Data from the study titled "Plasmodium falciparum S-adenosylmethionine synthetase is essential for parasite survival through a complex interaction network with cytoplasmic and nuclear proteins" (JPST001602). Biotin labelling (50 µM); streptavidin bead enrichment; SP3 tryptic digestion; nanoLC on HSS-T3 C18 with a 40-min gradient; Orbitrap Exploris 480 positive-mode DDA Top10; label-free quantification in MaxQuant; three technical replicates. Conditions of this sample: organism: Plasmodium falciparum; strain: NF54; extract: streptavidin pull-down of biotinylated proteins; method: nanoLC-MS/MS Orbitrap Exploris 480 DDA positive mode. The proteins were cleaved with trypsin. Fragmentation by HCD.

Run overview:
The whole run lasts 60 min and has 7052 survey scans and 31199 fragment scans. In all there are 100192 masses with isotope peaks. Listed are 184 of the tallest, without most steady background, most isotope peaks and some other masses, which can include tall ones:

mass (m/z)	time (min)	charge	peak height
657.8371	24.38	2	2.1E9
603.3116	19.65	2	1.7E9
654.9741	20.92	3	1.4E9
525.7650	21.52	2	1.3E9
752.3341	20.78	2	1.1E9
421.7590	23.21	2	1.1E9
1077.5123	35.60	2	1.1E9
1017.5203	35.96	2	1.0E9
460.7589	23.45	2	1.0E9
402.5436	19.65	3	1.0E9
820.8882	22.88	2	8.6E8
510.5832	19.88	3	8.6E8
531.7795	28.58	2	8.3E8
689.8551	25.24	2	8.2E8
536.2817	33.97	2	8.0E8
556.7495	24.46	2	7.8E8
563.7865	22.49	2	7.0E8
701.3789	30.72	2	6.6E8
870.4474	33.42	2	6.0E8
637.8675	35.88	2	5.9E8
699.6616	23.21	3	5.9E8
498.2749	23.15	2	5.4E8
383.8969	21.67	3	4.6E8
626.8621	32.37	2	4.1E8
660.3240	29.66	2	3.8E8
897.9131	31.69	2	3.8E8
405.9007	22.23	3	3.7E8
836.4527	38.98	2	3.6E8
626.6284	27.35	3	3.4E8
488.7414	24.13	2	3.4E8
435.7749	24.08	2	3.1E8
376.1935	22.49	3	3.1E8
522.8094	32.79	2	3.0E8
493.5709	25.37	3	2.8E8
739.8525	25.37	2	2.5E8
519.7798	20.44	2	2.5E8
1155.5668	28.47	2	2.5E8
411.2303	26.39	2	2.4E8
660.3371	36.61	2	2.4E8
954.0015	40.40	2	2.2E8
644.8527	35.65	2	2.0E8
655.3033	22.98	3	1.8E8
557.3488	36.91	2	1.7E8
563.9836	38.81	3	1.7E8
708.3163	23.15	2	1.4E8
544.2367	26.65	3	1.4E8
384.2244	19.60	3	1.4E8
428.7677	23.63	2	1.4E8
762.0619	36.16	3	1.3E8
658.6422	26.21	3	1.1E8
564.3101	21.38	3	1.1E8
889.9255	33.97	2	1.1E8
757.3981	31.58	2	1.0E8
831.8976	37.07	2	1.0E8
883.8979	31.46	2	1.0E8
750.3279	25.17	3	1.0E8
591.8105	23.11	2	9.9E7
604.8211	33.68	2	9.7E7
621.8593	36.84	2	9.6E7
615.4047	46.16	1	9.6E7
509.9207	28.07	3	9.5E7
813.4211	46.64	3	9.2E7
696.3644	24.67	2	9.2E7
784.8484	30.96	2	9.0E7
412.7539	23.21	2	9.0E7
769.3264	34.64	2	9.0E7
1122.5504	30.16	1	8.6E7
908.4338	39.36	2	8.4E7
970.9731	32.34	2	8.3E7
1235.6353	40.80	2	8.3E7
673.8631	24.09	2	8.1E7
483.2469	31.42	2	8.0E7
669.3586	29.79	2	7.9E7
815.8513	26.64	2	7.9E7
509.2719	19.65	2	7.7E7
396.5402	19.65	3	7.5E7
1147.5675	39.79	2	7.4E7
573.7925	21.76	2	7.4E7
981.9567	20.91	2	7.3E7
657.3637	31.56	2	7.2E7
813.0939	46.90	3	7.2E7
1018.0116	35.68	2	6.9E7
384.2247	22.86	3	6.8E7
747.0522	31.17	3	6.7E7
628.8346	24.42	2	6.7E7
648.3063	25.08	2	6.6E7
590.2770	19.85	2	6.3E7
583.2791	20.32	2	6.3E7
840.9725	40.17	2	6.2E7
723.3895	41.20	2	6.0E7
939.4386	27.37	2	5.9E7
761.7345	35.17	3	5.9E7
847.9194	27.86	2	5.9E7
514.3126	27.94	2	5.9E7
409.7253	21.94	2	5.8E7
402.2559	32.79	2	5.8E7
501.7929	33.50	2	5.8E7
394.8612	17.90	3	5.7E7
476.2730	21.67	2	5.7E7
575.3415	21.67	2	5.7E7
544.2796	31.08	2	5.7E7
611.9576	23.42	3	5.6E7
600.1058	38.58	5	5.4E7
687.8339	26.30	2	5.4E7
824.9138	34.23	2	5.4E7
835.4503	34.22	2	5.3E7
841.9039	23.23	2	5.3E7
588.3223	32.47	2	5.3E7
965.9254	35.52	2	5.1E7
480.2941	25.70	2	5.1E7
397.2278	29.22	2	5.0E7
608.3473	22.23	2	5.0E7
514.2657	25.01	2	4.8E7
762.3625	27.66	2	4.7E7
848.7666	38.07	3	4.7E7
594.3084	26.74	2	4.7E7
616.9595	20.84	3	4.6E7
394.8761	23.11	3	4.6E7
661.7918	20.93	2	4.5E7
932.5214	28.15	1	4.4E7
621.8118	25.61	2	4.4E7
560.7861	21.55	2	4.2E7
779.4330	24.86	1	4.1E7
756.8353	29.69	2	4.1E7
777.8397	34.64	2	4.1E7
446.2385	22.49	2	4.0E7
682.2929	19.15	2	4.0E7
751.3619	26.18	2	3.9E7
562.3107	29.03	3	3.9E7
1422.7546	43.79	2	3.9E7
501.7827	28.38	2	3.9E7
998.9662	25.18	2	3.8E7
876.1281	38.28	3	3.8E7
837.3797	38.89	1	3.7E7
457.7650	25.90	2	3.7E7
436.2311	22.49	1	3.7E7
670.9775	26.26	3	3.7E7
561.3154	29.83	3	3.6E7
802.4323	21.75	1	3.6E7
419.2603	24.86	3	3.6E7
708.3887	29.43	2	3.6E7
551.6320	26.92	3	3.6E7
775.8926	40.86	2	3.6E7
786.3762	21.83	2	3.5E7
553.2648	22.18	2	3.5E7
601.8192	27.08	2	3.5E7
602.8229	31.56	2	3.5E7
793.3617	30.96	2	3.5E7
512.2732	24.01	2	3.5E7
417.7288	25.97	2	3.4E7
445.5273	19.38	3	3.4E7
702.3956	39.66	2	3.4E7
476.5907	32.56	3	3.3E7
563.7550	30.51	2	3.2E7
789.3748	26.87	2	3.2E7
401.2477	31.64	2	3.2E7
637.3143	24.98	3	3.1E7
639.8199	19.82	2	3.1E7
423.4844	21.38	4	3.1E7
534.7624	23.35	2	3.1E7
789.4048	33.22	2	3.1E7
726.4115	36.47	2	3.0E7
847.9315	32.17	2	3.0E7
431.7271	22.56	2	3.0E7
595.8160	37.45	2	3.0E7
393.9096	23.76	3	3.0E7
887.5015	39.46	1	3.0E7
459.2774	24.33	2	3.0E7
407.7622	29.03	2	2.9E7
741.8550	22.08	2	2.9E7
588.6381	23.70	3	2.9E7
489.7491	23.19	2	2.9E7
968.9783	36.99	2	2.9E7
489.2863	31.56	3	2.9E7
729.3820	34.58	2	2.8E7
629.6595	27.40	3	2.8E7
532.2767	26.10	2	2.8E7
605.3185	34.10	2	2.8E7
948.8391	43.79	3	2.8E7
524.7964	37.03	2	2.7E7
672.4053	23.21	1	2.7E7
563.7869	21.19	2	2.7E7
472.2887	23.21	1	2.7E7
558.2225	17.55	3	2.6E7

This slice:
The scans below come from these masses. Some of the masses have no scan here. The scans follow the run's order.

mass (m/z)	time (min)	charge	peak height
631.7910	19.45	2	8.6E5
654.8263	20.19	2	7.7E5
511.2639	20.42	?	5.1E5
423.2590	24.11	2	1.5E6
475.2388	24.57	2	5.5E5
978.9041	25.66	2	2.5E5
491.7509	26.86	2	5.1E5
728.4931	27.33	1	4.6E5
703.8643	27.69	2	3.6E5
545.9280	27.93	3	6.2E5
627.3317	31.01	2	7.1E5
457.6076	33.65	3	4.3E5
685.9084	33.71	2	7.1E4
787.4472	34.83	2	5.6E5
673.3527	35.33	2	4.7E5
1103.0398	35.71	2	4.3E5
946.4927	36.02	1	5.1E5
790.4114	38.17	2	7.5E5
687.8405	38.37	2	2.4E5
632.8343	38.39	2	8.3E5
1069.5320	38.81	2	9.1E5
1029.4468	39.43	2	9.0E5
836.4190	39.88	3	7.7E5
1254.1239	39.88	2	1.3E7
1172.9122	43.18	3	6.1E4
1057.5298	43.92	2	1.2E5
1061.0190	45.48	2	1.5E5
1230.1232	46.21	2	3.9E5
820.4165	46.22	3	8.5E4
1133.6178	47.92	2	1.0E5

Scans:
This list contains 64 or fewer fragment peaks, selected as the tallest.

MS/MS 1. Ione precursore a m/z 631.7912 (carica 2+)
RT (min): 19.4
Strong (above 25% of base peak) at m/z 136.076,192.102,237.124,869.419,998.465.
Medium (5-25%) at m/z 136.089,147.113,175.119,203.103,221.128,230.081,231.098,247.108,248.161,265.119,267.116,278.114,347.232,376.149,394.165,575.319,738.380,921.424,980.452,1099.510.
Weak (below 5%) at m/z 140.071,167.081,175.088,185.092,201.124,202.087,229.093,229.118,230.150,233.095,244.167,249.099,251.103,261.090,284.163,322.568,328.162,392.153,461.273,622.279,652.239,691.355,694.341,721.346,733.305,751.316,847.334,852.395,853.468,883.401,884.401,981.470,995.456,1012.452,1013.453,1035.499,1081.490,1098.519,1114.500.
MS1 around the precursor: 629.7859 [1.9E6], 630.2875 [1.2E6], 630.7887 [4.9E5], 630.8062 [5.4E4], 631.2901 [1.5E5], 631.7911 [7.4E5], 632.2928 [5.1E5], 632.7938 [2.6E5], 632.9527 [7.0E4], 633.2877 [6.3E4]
Shortlist:
  YTEMYNNVTK	0.99
Matched peaks: Imm-Y = 136.08; y1 = 147.11; internal VT = 201.12; internal TE-CO = 203.10; internal NN = 229.09; y2-H2O = 230.15; internal TE = 231.10; internal EM-CO = 233.10; a2 = 237.12; b2-H2O = 247.11; y2 = 248.16; internal EM = 261.09; b2 = 265.12; internal YN = 278.11; internal NNV = 328.16; y3 = 347.23; b3-H2O = 376.15; b3 = 394.17; y4 = 461.27; y5 = 575.32; y6 = 738.38; y7-NH3 = 852.40; y7 = 869.42; y8-H2O = 980.45; y8 = 998.47; y9 = 1099.51

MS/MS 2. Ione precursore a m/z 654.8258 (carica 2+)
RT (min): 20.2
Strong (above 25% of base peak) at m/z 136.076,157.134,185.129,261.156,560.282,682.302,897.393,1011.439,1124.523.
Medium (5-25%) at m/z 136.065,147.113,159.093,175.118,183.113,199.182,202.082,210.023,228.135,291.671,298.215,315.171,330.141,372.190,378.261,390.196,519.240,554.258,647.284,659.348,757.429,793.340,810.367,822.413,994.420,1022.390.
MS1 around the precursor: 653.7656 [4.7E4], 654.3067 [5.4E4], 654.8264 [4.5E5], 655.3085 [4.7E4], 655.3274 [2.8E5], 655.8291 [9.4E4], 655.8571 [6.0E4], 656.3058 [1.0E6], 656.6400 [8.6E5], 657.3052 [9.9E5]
Shortlist:
  ALINSQYEENK	0.99
Matched peaks: Imm-Y = 136.08; y1 = 147.11; a2 = 157.13; b2 = 185.13; internal NS = 202.08; internal IN = 228.14; y2 = 261.16; b3 = 298.22; internal NSQ = 330.14; y3-H2O = 372.19; y3 = 390.20; y4 = 519.24; y9-NH3++ = 554.26; y5 = 682.30; y6-NH3 = 793.34; y6 = 810.37; y7 = 897.39; y8-NH3 = 994.42; y8 = 1011.44; y9 = 1124.52

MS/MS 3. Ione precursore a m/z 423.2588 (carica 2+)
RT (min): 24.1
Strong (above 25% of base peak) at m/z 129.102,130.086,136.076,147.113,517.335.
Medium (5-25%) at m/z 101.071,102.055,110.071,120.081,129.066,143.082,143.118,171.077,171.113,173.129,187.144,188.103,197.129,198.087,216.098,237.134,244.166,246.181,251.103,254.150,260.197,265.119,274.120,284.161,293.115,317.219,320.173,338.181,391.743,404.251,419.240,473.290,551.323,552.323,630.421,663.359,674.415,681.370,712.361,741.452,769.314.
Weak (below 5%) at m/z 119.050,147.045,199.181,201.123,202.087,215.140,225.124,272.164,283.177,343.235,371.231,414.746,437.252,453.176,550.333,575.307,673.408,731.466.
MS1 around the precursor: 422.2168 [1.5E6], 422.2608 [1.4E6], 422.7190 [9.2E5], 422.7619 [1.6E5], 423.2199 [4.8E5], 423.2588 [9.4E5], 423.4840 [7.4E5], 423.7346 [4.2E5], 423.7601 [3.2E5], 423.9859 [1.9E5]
Shortlist:
  NTILSAVK	0.99
Matched peaks: y1-H2O = 129.10; y1-NH3 = 130.09; y1 = 147.11; a2 = 188.10; b2-H2O = 198.09; b2 = 216.10; y2 = 246.18; y3 = 317.22; internal LSAV = 371.23; y4 = 404.25; parent-NH3++ = 414.75; y5 = 517.34; y6 = 630.42; y7 = 731.47
Probably mixed in: VHTVLISTQHAEDIK [z=4] - b2 = 237.13; y2 = 260.20; b3 = 338.18; b4 = 437.25; b5 = 550.33; y5 = 575.31; y6 = 712.36

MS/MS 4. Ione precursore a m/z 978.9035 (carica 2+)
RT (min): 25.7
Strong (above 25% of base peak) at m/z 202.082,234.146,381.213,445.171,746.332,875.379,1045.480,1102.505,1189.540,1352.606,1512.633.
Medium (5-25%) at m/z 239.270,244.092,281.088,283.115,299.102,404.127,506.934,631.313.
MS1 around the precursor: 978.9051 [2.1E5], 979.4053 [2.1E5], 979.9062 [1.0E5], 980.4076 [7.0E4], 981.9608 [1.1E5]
Shortlist:
  NSNEC(cam)YSGGIEDSYFSK	0.99
Matched peaks: b2 = 202.08; y2 = 234.15; internal NE = 244.09; b3-NH3 = 299.10; y3 = 381.21; internal NEC(cam) = 404.13; b4 = 445.17; y5 = 631.31; y6 = 746.33; y7 = 875.38; y9 = 1045.48; y10 = 1102.51; y11 = 1189.54; y12 = 1352.61; y13 = 1512.63

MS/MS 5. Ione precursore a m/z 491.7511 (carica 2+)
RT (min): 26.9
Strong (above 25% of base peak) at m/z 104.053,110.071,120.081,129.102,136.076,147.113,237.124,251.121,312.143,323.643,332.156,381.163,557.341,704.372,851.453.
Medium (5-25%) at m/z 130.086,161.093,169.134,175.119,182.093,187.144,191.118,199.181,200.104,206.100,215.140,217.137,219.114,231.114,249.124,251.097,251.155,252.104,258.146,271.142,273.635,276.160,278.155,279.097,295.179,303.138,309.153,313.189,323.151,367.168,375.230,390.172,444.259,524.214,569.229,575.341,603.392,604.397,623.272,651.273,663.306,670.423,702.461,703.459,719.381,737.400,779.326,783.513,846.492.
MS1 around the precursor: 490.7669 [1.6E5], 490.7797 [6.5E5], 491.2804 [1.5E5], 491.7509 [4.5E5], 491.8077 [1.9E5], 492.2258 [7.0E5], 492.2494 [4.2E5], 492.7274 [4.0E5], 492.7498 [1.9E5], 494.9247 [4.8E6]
Shortlist:
  MFESLVEK	0.98
Matched peaks: Imm-M = 104.05; Imm-F = 120.08; y1-H2O = 129.10; y1-NH3 = 130.09; y1 = 147.11; a2 = 251.12; y2-H2O = 258.15; y2 = 276.16; y3 = 375.23; y5 = 575.34; y6 = 704.37; y7 = 851.45

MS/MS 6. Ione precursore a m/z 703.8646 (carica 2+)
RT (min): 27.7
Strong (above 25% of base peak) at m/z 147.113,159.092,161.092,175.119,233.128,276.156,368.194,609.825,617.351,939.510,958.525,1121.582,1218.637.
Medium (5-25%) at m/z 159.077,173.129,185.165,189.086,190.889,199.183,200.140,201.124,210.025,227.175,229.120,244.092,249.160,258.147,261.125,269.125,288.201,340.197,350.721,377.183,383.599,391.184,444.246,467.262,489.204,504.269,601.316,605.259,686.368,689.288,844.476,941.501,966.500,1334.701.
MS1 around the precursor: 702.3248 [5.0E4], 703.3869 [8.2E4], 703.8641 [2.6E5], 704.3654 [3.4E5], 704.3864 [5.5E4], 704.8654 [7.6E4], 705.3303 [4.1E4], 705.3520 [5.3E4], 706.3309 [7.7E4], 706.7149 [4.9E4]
Shortlist:
  STPYNNIILDEK	0.99
Matched peaks: y1 = 147.11; a2 = 161.09; b2 = 189.09; internal LD-CO = 201.12; internal II = 227.18; internal LD = 229.12; internal PY-CO = 233.13; a3 = 258.15; internal PY = 261.13; y2 = 276.16; y3 = 391.18; y4 = 504.27; y10-NH3++ = 601.32; y10++ = 609.83; y5 = 617.35; y7 = 844.48; y8-NH3 = 941.50; y8 = 958.53; y9 = 1121.58; y10 = 1218.64

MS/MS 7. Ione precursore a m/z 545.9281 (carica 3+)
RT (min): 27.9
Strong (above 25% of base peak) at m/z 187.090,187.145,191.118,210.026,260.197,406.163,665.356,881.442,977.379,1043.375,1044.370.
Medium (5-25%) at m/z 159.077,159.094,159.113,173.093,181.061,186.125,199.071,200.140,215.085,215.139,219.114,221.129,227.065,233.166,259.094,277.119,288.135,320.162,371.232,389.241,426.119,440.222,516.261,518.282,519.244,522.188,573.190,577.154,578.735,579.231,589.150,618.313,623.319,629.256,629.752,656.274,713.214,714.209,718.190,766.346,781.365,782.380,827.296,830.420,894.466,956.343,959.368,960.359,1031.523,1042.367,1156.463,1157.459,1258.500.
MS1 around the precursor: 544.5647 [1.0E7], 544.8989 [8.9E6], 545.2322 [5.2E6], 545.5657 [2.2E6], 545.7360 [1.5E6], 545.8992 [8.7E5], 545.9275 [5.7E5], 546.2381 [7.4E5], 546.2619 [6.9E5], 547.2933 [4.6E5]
Shortlist:
  EDFNVHLYDNEIK	0.90
Matched peaks: b2-H2O = 227.07; y2 = 260.20; y3-H2O = 371.23; y3 = 389.24; y8++ = 516.26; y5 = 618.31; y6 = 781.37; y7 = 894.47; y8 = 1031.52

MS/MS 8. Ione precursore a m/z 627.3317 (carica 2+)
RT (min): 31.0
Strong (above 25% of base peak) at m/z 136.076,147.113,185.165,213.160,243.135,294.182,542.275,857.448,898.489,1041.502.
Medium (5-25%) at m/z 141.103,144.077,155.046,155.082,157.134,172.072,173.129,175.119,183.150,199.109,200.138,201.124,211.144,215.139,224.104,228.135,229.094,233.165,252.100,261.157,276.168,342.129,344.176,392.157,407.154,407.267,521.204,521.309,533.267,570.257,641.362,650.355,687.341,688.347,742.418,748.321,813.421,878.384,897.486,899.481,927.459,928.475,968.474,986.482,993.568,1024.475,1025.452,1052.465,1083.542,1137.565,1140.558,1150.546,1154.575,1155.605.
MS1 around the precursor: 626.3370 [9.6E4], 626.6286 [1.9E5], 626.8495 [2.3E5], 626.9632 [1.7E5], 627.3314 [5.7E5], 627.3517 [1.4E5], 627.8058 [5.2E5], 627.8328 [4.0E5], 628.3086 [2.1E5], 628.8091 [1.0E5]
Shortlist:
  VLNNYENLFK	0.99
Matched peaks: Imm-Y = 136.08; y1 = 147.11; a2 = 185.17; internal LN-CO = 200.14; b2 = 213.16; internal LN = 228.14; internal NN = 229.09; y2 = 294.18; internal NNY = 392.16; internal NYE = 407.15; y3 = 407.27; internal NNYE = 521.20; y4 = 521.31; y5 = 650.36; y6 = 813.42; y7 = 927.46; y8-NH3 = 1024.48; y8 = 1041.50; y9-NH3 = 1137.57

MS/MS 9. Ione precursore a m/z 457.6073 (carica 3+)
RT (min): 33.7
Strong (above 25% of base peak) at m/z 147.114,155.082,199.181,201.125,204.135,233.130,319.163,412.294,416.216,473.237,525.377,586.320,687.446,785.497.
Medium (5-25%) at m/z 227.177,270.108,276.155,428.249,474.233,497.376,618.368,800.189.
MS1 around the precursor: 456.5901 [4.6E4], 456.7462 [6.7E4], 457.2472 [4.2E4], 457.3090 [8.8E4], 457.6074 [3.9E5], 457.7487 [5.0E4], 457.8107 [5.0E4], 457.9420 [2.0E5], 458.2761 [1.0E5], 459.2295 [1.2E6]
Shortlist:
  KLGILPYLGPDGK	0.99
Matched peaks: y1 = 147.11; internal GP = 155.08; internal IL-CO = 199.18; y2 = 204.14; internal IL = 227.18; internal GPD = 270.11; y3 = 319.16; b4 = 412.29; y4 = 416.22; y5 = 473.24; b5 = 525.38; y6 = 586.32; b7 = 785.50

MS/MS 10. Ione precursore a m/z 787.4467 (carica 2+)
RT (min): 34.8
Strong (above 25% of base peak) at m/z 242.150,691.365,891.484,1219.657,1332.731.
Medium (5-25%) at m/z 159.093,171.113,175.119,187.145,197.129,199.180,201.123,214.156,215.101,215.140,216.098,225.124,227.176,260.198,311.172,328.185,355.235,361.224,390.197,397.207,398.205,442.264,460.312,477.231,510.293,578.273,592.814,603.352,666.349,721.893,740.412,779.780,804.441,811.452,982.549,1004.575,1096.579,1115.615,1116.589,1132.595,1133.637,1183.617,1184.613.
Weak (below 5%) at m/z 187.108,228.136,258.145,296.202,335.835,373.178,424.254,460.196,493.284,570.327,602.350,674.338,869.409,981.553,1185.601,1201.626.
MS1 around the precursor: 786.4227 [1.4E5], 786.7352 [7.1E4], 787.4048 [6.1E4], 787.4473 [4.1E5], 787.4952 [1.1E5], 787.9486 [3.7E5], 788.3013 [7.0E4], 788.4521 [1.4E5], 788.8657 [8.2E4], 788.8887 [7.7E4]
Shortlist:
  LQISQLSILTSNEK	0.99
Matched peaks: internal LT-CO = 187.15; internal LT-H2O = 197.13; internal IL-CO = 199.18; internal IS = 201.12; a2 = 214.16; internal LT = 215.14; internal SQ = 216.10; b2-NH3 = 225.12; internal IL = 227.18; b2 = 242.15; y2-H2O = 258.15; b3 = 355.24; y3-NH3 = 373.18; y3 = 390.20; b4-H2O = 424.25; b4 = 442.26; y4-NH3 = 460.20; y4 = 477.23; b5 = 570.33; y5 = 578.27; y6-NH3 = 674.34; y6 = 691.37; y13-H2O++ = 721.89; y7 = 804.44; y8 = 891.48; y9 = 1004.58; y10-NH3 = 1115.62; y11-H2O = 1201.63; y11 = 1219.66; y12 = 1332.73

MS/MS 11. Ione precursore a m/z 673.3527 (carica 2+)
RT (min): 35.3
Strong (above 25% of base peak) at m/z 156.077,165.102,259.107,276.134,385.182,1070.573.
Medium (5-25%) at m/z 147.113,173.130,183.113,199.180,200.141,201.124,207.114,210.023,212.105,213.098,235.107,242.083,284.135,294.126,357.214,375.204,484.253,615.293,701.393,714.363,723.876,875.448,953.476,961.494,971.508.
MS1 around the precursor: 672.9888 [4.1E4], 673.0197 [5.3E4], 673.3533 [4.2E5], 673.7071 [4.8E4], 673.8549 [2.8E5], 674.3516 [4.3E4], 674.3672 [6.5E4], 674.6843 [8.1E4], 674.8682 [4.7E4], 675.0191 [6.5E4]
Shortlist:
  FQVGSLVMVTAGH	0.99
Matched peaks: y1 = 156.08; internal SL-CO = 173.13; internal SL-H2O = 183.11; internal SL = 201.12; y2 = 213.10; b2-NH3 = 259.11; b2 = 276.13; y3 = 284.14; internal VGSL = 357.21; b3 = 375.20; y4 = 385.18; y5 = 484.25; y6 = 615.29; y7 = 714.36; y10 = 971.51; y11 = 1070.57

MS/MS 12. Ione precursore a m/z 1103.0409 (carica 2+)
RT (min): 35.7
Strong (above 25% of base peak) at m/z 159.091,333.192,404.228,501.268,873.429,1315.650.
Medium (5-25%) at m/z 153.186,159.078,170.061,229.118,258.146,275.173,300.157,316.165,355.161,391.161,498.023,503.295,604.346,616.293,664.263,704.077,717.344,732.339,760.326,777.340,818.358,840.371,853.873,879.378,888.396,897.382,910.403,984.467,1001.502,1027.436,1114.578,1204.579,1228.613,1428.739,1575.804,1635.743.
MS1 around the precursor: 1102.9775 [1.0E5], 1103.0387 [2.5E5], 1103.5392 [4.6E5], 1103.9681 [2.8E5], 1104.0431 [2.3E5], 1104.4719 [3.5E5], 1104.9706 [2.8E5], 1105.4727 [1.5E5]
Shortlist:
  IDASENFLSNLQGVTDPEQK	0.99
Matched peaks: internal AS = 159.08; b2 = 229.12; y2-NH3 = 258.15; y2 = 275.17; b3 = 300.16; internal PEQ = 355.16; internal ENF = 391.16; y4 = 501.27; y5 = 616.29; y6 = 717.34; b7-NH3 = 760.33; b7 = 777.34; y8 = 873.43; y9-NH3 = 984.47; y9 = 1001.50; y10 = 1114.58; b11 = 1204.58; y11 = 1228.61; y12 = 1315.65; y13 = 1428.74; y14 = 1575.80

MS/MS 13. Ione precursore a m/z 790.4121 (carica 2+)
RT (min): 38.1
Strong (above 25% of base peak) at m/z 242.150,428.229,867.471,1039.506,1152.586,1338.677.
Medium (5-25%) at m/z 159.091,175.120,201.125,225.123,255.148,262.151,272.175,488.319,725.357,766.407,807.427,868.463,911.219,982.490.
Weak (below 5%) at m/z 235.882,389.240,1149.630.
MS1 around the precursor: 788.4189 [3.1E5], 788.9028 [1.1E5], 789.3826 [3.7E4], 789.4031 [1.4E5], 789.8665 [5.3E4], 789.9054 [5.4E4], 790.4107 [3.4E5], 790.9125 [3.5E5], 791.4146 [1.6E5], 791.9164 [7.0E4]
Shortlist:
  LQWIGDTYDILSR	0.99
Matched peaks: Imm-W = 159.09; y1 = 175.12; internal LS = 201.13; b2-NH3 = 225.12; b2 = 242.15; y2 = 262.15; b3 = 428.23; y4 = 488.32; y12-NH3++ = 725.36; y6 = 766.41; y7 = 867.47; y8 = 982.49; y9 = 1039.51; y10 = 1152.59; y11 = 1338.68

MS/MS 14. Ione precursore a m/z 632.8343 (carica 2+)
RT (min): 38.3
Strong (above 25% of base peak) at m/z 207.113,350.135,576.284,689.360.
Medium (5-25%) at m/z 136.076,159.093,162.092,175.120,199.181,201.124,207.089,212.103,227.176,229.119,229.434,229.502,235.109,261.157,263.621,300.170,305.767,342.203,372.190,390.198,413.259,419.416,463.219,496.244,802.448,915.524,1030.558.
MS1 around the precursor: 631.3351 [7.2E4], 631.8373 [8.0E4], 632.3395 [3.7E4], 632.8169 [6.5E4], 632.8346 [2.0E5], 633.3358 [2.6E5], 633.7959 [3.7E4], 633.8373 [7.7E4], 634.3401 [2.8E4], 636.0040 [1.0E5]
Shortlist:
  SFDLIIWENK	0.99
Matched peaks: Imm-W = 159.09; internal LI-CO = 199.18; internal DL-CO = 201.12; a2 = 207.11; internal LI = 227.18; internal DL = 229.12; b2 = 235.11; y2 = 261.16; internal IW = 300.17; internal DLI = 342.20; b3 = 350.14; y3-H2O = 372.19; y3 = 390.20; b4 = 463.22; y4 = 576.28; y5 = 689.36; y6 = 802.45; y7 = 915.52; y8 = 1030.56

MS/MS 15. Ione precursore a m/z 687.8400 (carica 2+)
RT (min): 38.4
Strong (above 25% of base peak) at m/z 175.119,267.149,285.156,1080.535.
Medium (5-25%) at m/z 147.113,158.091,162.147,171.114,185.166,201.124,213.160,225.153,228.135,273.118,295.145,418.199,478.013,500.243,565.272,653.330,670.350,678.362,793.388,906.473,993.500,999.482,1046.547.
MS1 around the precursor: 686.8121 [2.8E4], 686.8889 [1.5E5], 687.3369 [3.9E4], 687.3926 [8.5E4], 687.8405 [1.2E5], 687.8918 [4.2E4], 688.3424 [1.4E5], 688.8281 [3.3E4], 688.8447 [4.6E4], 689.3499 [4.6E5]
Shortlist:
  FFSSLDLFNER	0.99
Matched peaks: y1-NH3 = 158.09; y1 = 175.12; internal SL = 201.12; a2 = 267.15; b2 = 295.15; y3 = 418.20; y4 = 565.27; y5 = 678.36; y6 = 793.39; y7 = 906.47; y8 = 993.50; y9 = 1080.54

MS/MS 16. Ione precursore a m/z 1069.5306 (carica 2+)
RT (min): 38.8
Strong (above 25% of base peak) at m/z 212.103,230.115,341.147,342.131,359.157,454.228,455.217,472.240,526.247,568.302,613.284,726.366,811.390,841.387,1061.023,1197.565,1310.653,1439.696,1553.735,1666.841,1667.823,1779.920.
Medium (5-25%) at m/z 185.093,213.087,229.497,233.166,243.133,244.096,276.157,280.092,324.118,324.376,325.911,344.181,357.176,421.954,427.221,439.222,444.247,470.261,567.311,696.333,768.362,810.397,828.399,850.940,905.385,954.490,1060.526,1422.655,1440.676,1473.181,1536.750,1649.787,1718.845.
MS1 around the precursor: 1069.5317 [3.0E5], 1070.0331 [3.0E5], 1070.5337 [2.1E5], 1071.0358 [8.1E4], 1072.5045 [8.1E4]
Shortlist:
  QTEILNELENIDLSSYEK	0.99
Matched peaks: b2-H2O = 212.10; b2-NH3 = 213.09; b2 = 230.12; internal EI = 243.13; y2 = 276.16; b3-H2O = 341.15; b3-NH3 = 342.13; internal TEI = 344.18; internal LNE = 357.18; b3 = 359.16; y3 = 439.22; a4 = 444.25; b4-H2O = 454.23; b4-NH3 = 455.22; internal EILN = 470.26; b4 = 472.24; y4 = 526.25; b5-H2O = 567.31; b5-NH3 = 568.30; y5 = 613.28; y6 = 726.37; y13-H2O++ = 768.36; b7-H2O = 810.40; b7-NH3 = 811.39; b7 = 828.40; y7 = 841.39; y8 = 954.49; parent-H2O++ = 1060.53; parent-NH3++ = 1061.02; y10 = 1197.57; y11 = 1310.65; y12-NH3 = 1422.66; y12 = 1439.70; y13 = 1553.74; y14-NH3 = 1649.79; y14 = 1666.84; y15 = 1779.92

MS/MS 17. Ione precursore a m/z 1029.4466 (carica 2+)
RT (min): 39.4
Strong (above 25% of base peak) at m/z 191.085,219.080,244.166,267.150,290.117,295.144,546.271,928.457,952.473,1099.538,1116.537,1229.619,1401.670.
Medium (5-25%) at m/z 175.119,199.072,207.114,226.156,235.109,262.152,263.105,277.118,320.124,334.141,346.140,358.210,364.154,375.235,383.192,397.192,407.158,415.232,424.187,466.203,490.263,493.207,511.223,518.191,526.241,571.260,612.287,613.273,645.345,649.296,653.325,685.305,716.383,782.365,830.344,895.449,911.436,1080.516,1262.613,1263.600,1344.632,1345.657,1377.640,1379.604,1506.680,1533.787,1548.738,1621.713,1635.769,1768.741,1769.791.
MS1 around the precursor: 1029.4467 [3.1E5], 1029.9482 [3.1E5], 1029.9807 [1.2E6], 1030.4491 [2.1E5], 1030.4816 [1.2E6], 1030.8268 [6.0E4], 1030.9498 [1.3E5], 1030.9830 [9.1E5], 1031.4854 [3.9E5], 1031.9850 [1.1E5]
Shortlist:
  SMAFDEDYFGLEYDLSR	0.99
Matched peaks: y1 = 175.12; a2 = 191.09; b2 = 219.08; y2 = 262.15; b3 = 290.12; internal AFD = 334.14; y3-NH3 = 358.21; y3 = 375.24; y4 = 490.26; y5 = 653.33; y6 = 782.37; y7 = 895.45; y8 = 952.47; y9 = 1099.54; y10 = 1262.61; y11 = 1377.64; y12 = 1506.68; y13 = 1621.71; y14 = 1768.74

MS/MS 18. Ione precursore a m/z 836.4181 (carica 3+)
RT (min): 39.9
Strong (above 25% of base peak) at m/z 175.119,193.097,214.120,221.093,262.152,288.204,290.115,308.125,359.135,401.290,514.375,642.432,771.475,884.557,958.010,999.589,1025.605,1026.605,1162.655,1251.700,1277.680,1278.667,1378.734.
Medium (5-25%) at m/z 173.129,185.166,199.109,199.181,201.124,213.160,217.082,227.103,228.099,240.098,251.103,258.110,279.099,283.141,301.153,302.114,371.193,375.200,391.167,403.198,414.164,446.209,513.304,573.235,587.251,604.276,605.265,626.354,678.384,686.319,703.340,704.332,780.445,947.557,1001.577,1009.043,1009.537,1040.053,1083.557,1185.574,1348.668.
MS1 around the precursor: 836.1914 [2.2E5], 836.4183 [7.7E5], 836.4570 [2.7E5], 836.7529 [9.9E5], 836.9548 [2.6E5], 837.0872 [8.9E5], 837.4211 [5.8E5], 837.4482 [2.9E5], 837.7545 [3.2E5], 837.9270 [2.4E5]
Shortlist:
  VNSYGTVSTGYTDYDLEQIILR	0.99
Matched peaks: internal TV-CO = 173.13; y1 = 175.12; internal YG-CO = 193.10; internal TV = 201.12; b2 = 214.12; internal TD = 217.08; internal YG = 221.09; internal EQ-H2O = 240.10; internal SY = 251.10; internal EQ = 258.11; internal DY = 279.10; b3-H2O = 283.14; y2 = 288.20; internal SYG-H2O = 290.12; b3 = 301.15; internal SYG = 308.13; internal LEQ = 371.19; y3 = 401.29; b4-H2O = 446.21; y4 = 514.38; b6-H2O = 604.28; b6-NH3 = 605.27; y5 = 642.43; b7-H2O = 703.34; b7-NH3 = 704.33; y6 = 771.48; y7 = 884.56; y8 = 999.59; y9 = 1162.66; y10 = 1277.68; y11 = 1378.73

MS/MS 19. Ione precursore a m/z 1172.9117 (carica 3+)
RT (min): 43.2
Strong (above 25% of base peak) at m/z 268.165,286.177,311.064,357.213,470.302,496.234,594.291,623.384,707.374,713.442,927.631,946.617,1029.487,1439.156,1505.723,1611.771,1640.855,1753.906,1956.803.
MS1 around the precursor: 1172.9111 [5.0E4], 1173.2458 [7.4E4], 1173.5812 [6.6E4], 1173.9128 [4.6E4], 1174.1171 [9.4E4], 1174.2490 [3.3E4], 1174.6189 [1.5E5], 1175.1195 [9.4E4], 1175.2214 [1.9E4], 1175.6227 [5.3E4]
Shortlist:
  ATLALLGSYTIQSELGDYDPELHGVDYVSDFK	0.60
  none of these	0.40
Matched peaks: b3-H2O = 268.17; b3 = 286.18; b4 = 357.21; y4 = 496.23; y9 = 1029.49; y25++ = 1439.16; y13 = 1505.72

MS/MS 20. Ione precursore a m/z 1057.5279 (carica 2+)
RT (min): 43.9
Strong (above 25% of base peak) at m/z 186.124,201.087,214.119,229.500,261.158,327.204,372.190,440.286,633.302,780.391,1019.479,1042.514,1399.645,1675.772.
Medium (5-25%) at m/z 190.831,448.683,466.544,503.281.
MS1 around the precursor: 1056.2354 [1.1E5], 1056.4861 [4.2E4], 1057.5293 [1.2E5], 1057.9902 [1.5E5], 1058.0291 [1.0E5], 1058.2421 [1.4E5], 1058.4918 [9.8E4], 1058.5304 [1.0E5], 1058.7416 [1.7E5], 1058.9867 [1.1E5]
Shortlist:
  NVILFEENIFDNYLENK	0.90
Matched peaks: a2 = 186.12; b2 = 214.12; y2 = 261.16; b3 = 327.20; y3-H2O = 372.19; b4 = 440.29; y4 = 503.28; y6 = 780.39

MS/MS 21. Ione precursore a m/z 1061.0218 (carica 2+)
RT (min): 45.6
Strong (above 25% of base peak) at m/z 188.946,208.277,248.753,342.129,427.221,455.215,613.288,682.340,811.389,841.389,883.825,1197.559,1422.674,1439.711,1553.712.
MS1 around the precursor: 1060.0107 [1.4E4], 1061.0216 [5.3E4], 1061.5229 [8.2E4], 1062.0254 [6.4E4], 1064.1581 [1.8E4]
Compared with scan 16, the neutral mass is about 17.02 Da lighter. The peaks in common include that scan's y5, y7, y10, y12 and y13. Moved by the same mass: scan 16's b4 to 455.22, b7 to 811.39.
Shortlist:
  (pyro)-QTEILNELENIDLSSYEK	0.90
Matched peaks: b3 = 342.13; a4 = 427.22; b4 = 455.22; y5 = 613.29; b6 = 682.34; b7 = 811.39; y7 = 841.39; y10 = 1197.56; y12-NH3 = 1422.67; y12 = 1439.71; y13 = 1553.71

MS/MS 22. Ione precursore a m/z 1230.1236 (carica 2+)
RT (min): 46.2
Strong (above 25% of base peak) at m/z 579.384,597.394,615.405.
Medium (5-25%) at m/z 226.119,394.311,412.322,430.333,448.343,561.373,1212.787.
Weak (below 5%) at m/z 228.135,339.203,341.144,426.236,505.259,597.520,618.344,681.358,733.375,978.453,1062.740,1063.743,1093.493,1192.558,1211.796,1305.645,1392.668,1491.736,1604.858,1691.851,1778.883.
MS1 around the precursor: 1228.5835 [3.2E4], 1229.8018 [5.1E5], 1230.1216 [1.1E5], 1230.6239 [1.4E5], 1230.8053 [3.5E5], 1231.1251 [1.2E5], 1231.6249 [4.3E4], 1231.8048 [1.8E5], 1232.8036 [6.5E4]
Shortlist:
  NLDPQISSLVSLVDNMDITQEK	0.90
Matched peaks: b2 = 228.14; y4 = 505.26; y5 = 618.34; b6 = 681.36; y6 = 733.38; y8 = 978.45; y9 = 1093.49; y10 = 1192.56; y11 = 1305.65; y12 = 1392.67; y13 = 1491.74; y15 = 1691.85; y16 = 1778.88

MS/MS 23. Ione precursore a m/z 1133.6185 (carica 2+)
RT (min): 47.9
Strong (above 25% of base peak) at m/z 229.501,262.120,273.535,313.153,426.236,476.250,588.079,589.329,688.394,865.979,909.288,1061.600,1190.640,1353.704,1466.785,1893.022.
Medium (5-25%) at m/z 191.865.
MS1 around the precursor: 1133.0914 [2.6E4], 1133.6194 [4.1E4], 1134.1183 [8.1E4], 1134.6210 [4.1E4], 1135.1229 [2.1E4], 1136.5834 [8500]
Shortlist:
  FNIPTNILYEPIYVLSGGQK	0.90
Matched peaks: b2 = 262.12; internal PTN = 313.15; internal NIPT = 426.24; y5 = 476.25; y6 = 589.33; y7 = 688.39; y10 = 1061.60; y11 = 1190.64; y12 = 1353.70; y13 = 1466.79

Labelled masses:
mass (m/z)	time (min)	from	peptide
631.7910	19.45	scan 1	YTEMYNNVTK
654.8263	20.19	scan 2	ALINSQYEENK
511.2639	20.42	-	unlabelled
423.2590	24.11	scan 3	NTILSAVK
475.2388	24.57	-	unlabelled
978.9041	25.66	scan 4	NSNEC(cam)YSGGIEDSYFSK
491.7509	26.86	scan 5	MFESLVEK
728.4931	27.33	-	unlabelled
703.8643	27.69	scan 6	STPYNNIILDEK
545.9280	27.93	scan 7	EDFNVHLYDNEIK
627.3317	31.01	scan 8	VLNNYENLFK
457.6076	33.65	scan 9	KLGILPYLGPDGK
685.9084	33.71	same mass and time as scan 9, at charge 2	KLGILPYLGPDGK
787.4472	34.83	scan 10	LQISQLSILTSNEK
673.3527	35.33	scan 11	FQVGSLVMVTAGH
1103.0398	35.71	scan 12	IDASENFLSNLQGVTDPEQK
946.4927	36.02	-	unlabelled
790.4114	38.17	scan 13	LQWIGDTYDILSR
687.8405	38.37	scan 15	FFSSLDLFNER
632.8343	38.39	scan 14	SFDLIIWENK
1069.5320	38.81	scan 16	QTEILNELENIDLSSYEK
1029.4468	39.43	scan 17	SMAFDEDYFGLEYDLSR
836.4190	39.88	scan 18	VNSYGTVSTGYTDYDLEQIILR
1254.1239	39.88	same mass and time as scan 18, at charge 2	VNSYGTVSTGYTDYDLEQIILR
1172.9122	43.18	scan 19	ATLALLGSYTIQSELGDYDPELHGVDYVSDFK (uncertain)
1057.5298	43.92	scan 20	NVILFEENIFDNYLENK
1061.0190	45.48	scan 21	(pyro)-QTEILNELENIDLSSYEK
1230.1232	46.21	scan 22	NLDPQISSLVSLVDNMDITQEK
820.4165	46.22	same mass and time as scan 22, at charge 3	NLDPQISSLVSLVDNMDITQEK
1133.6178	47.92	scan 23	FNIPTNILYEPIYVLSGGQK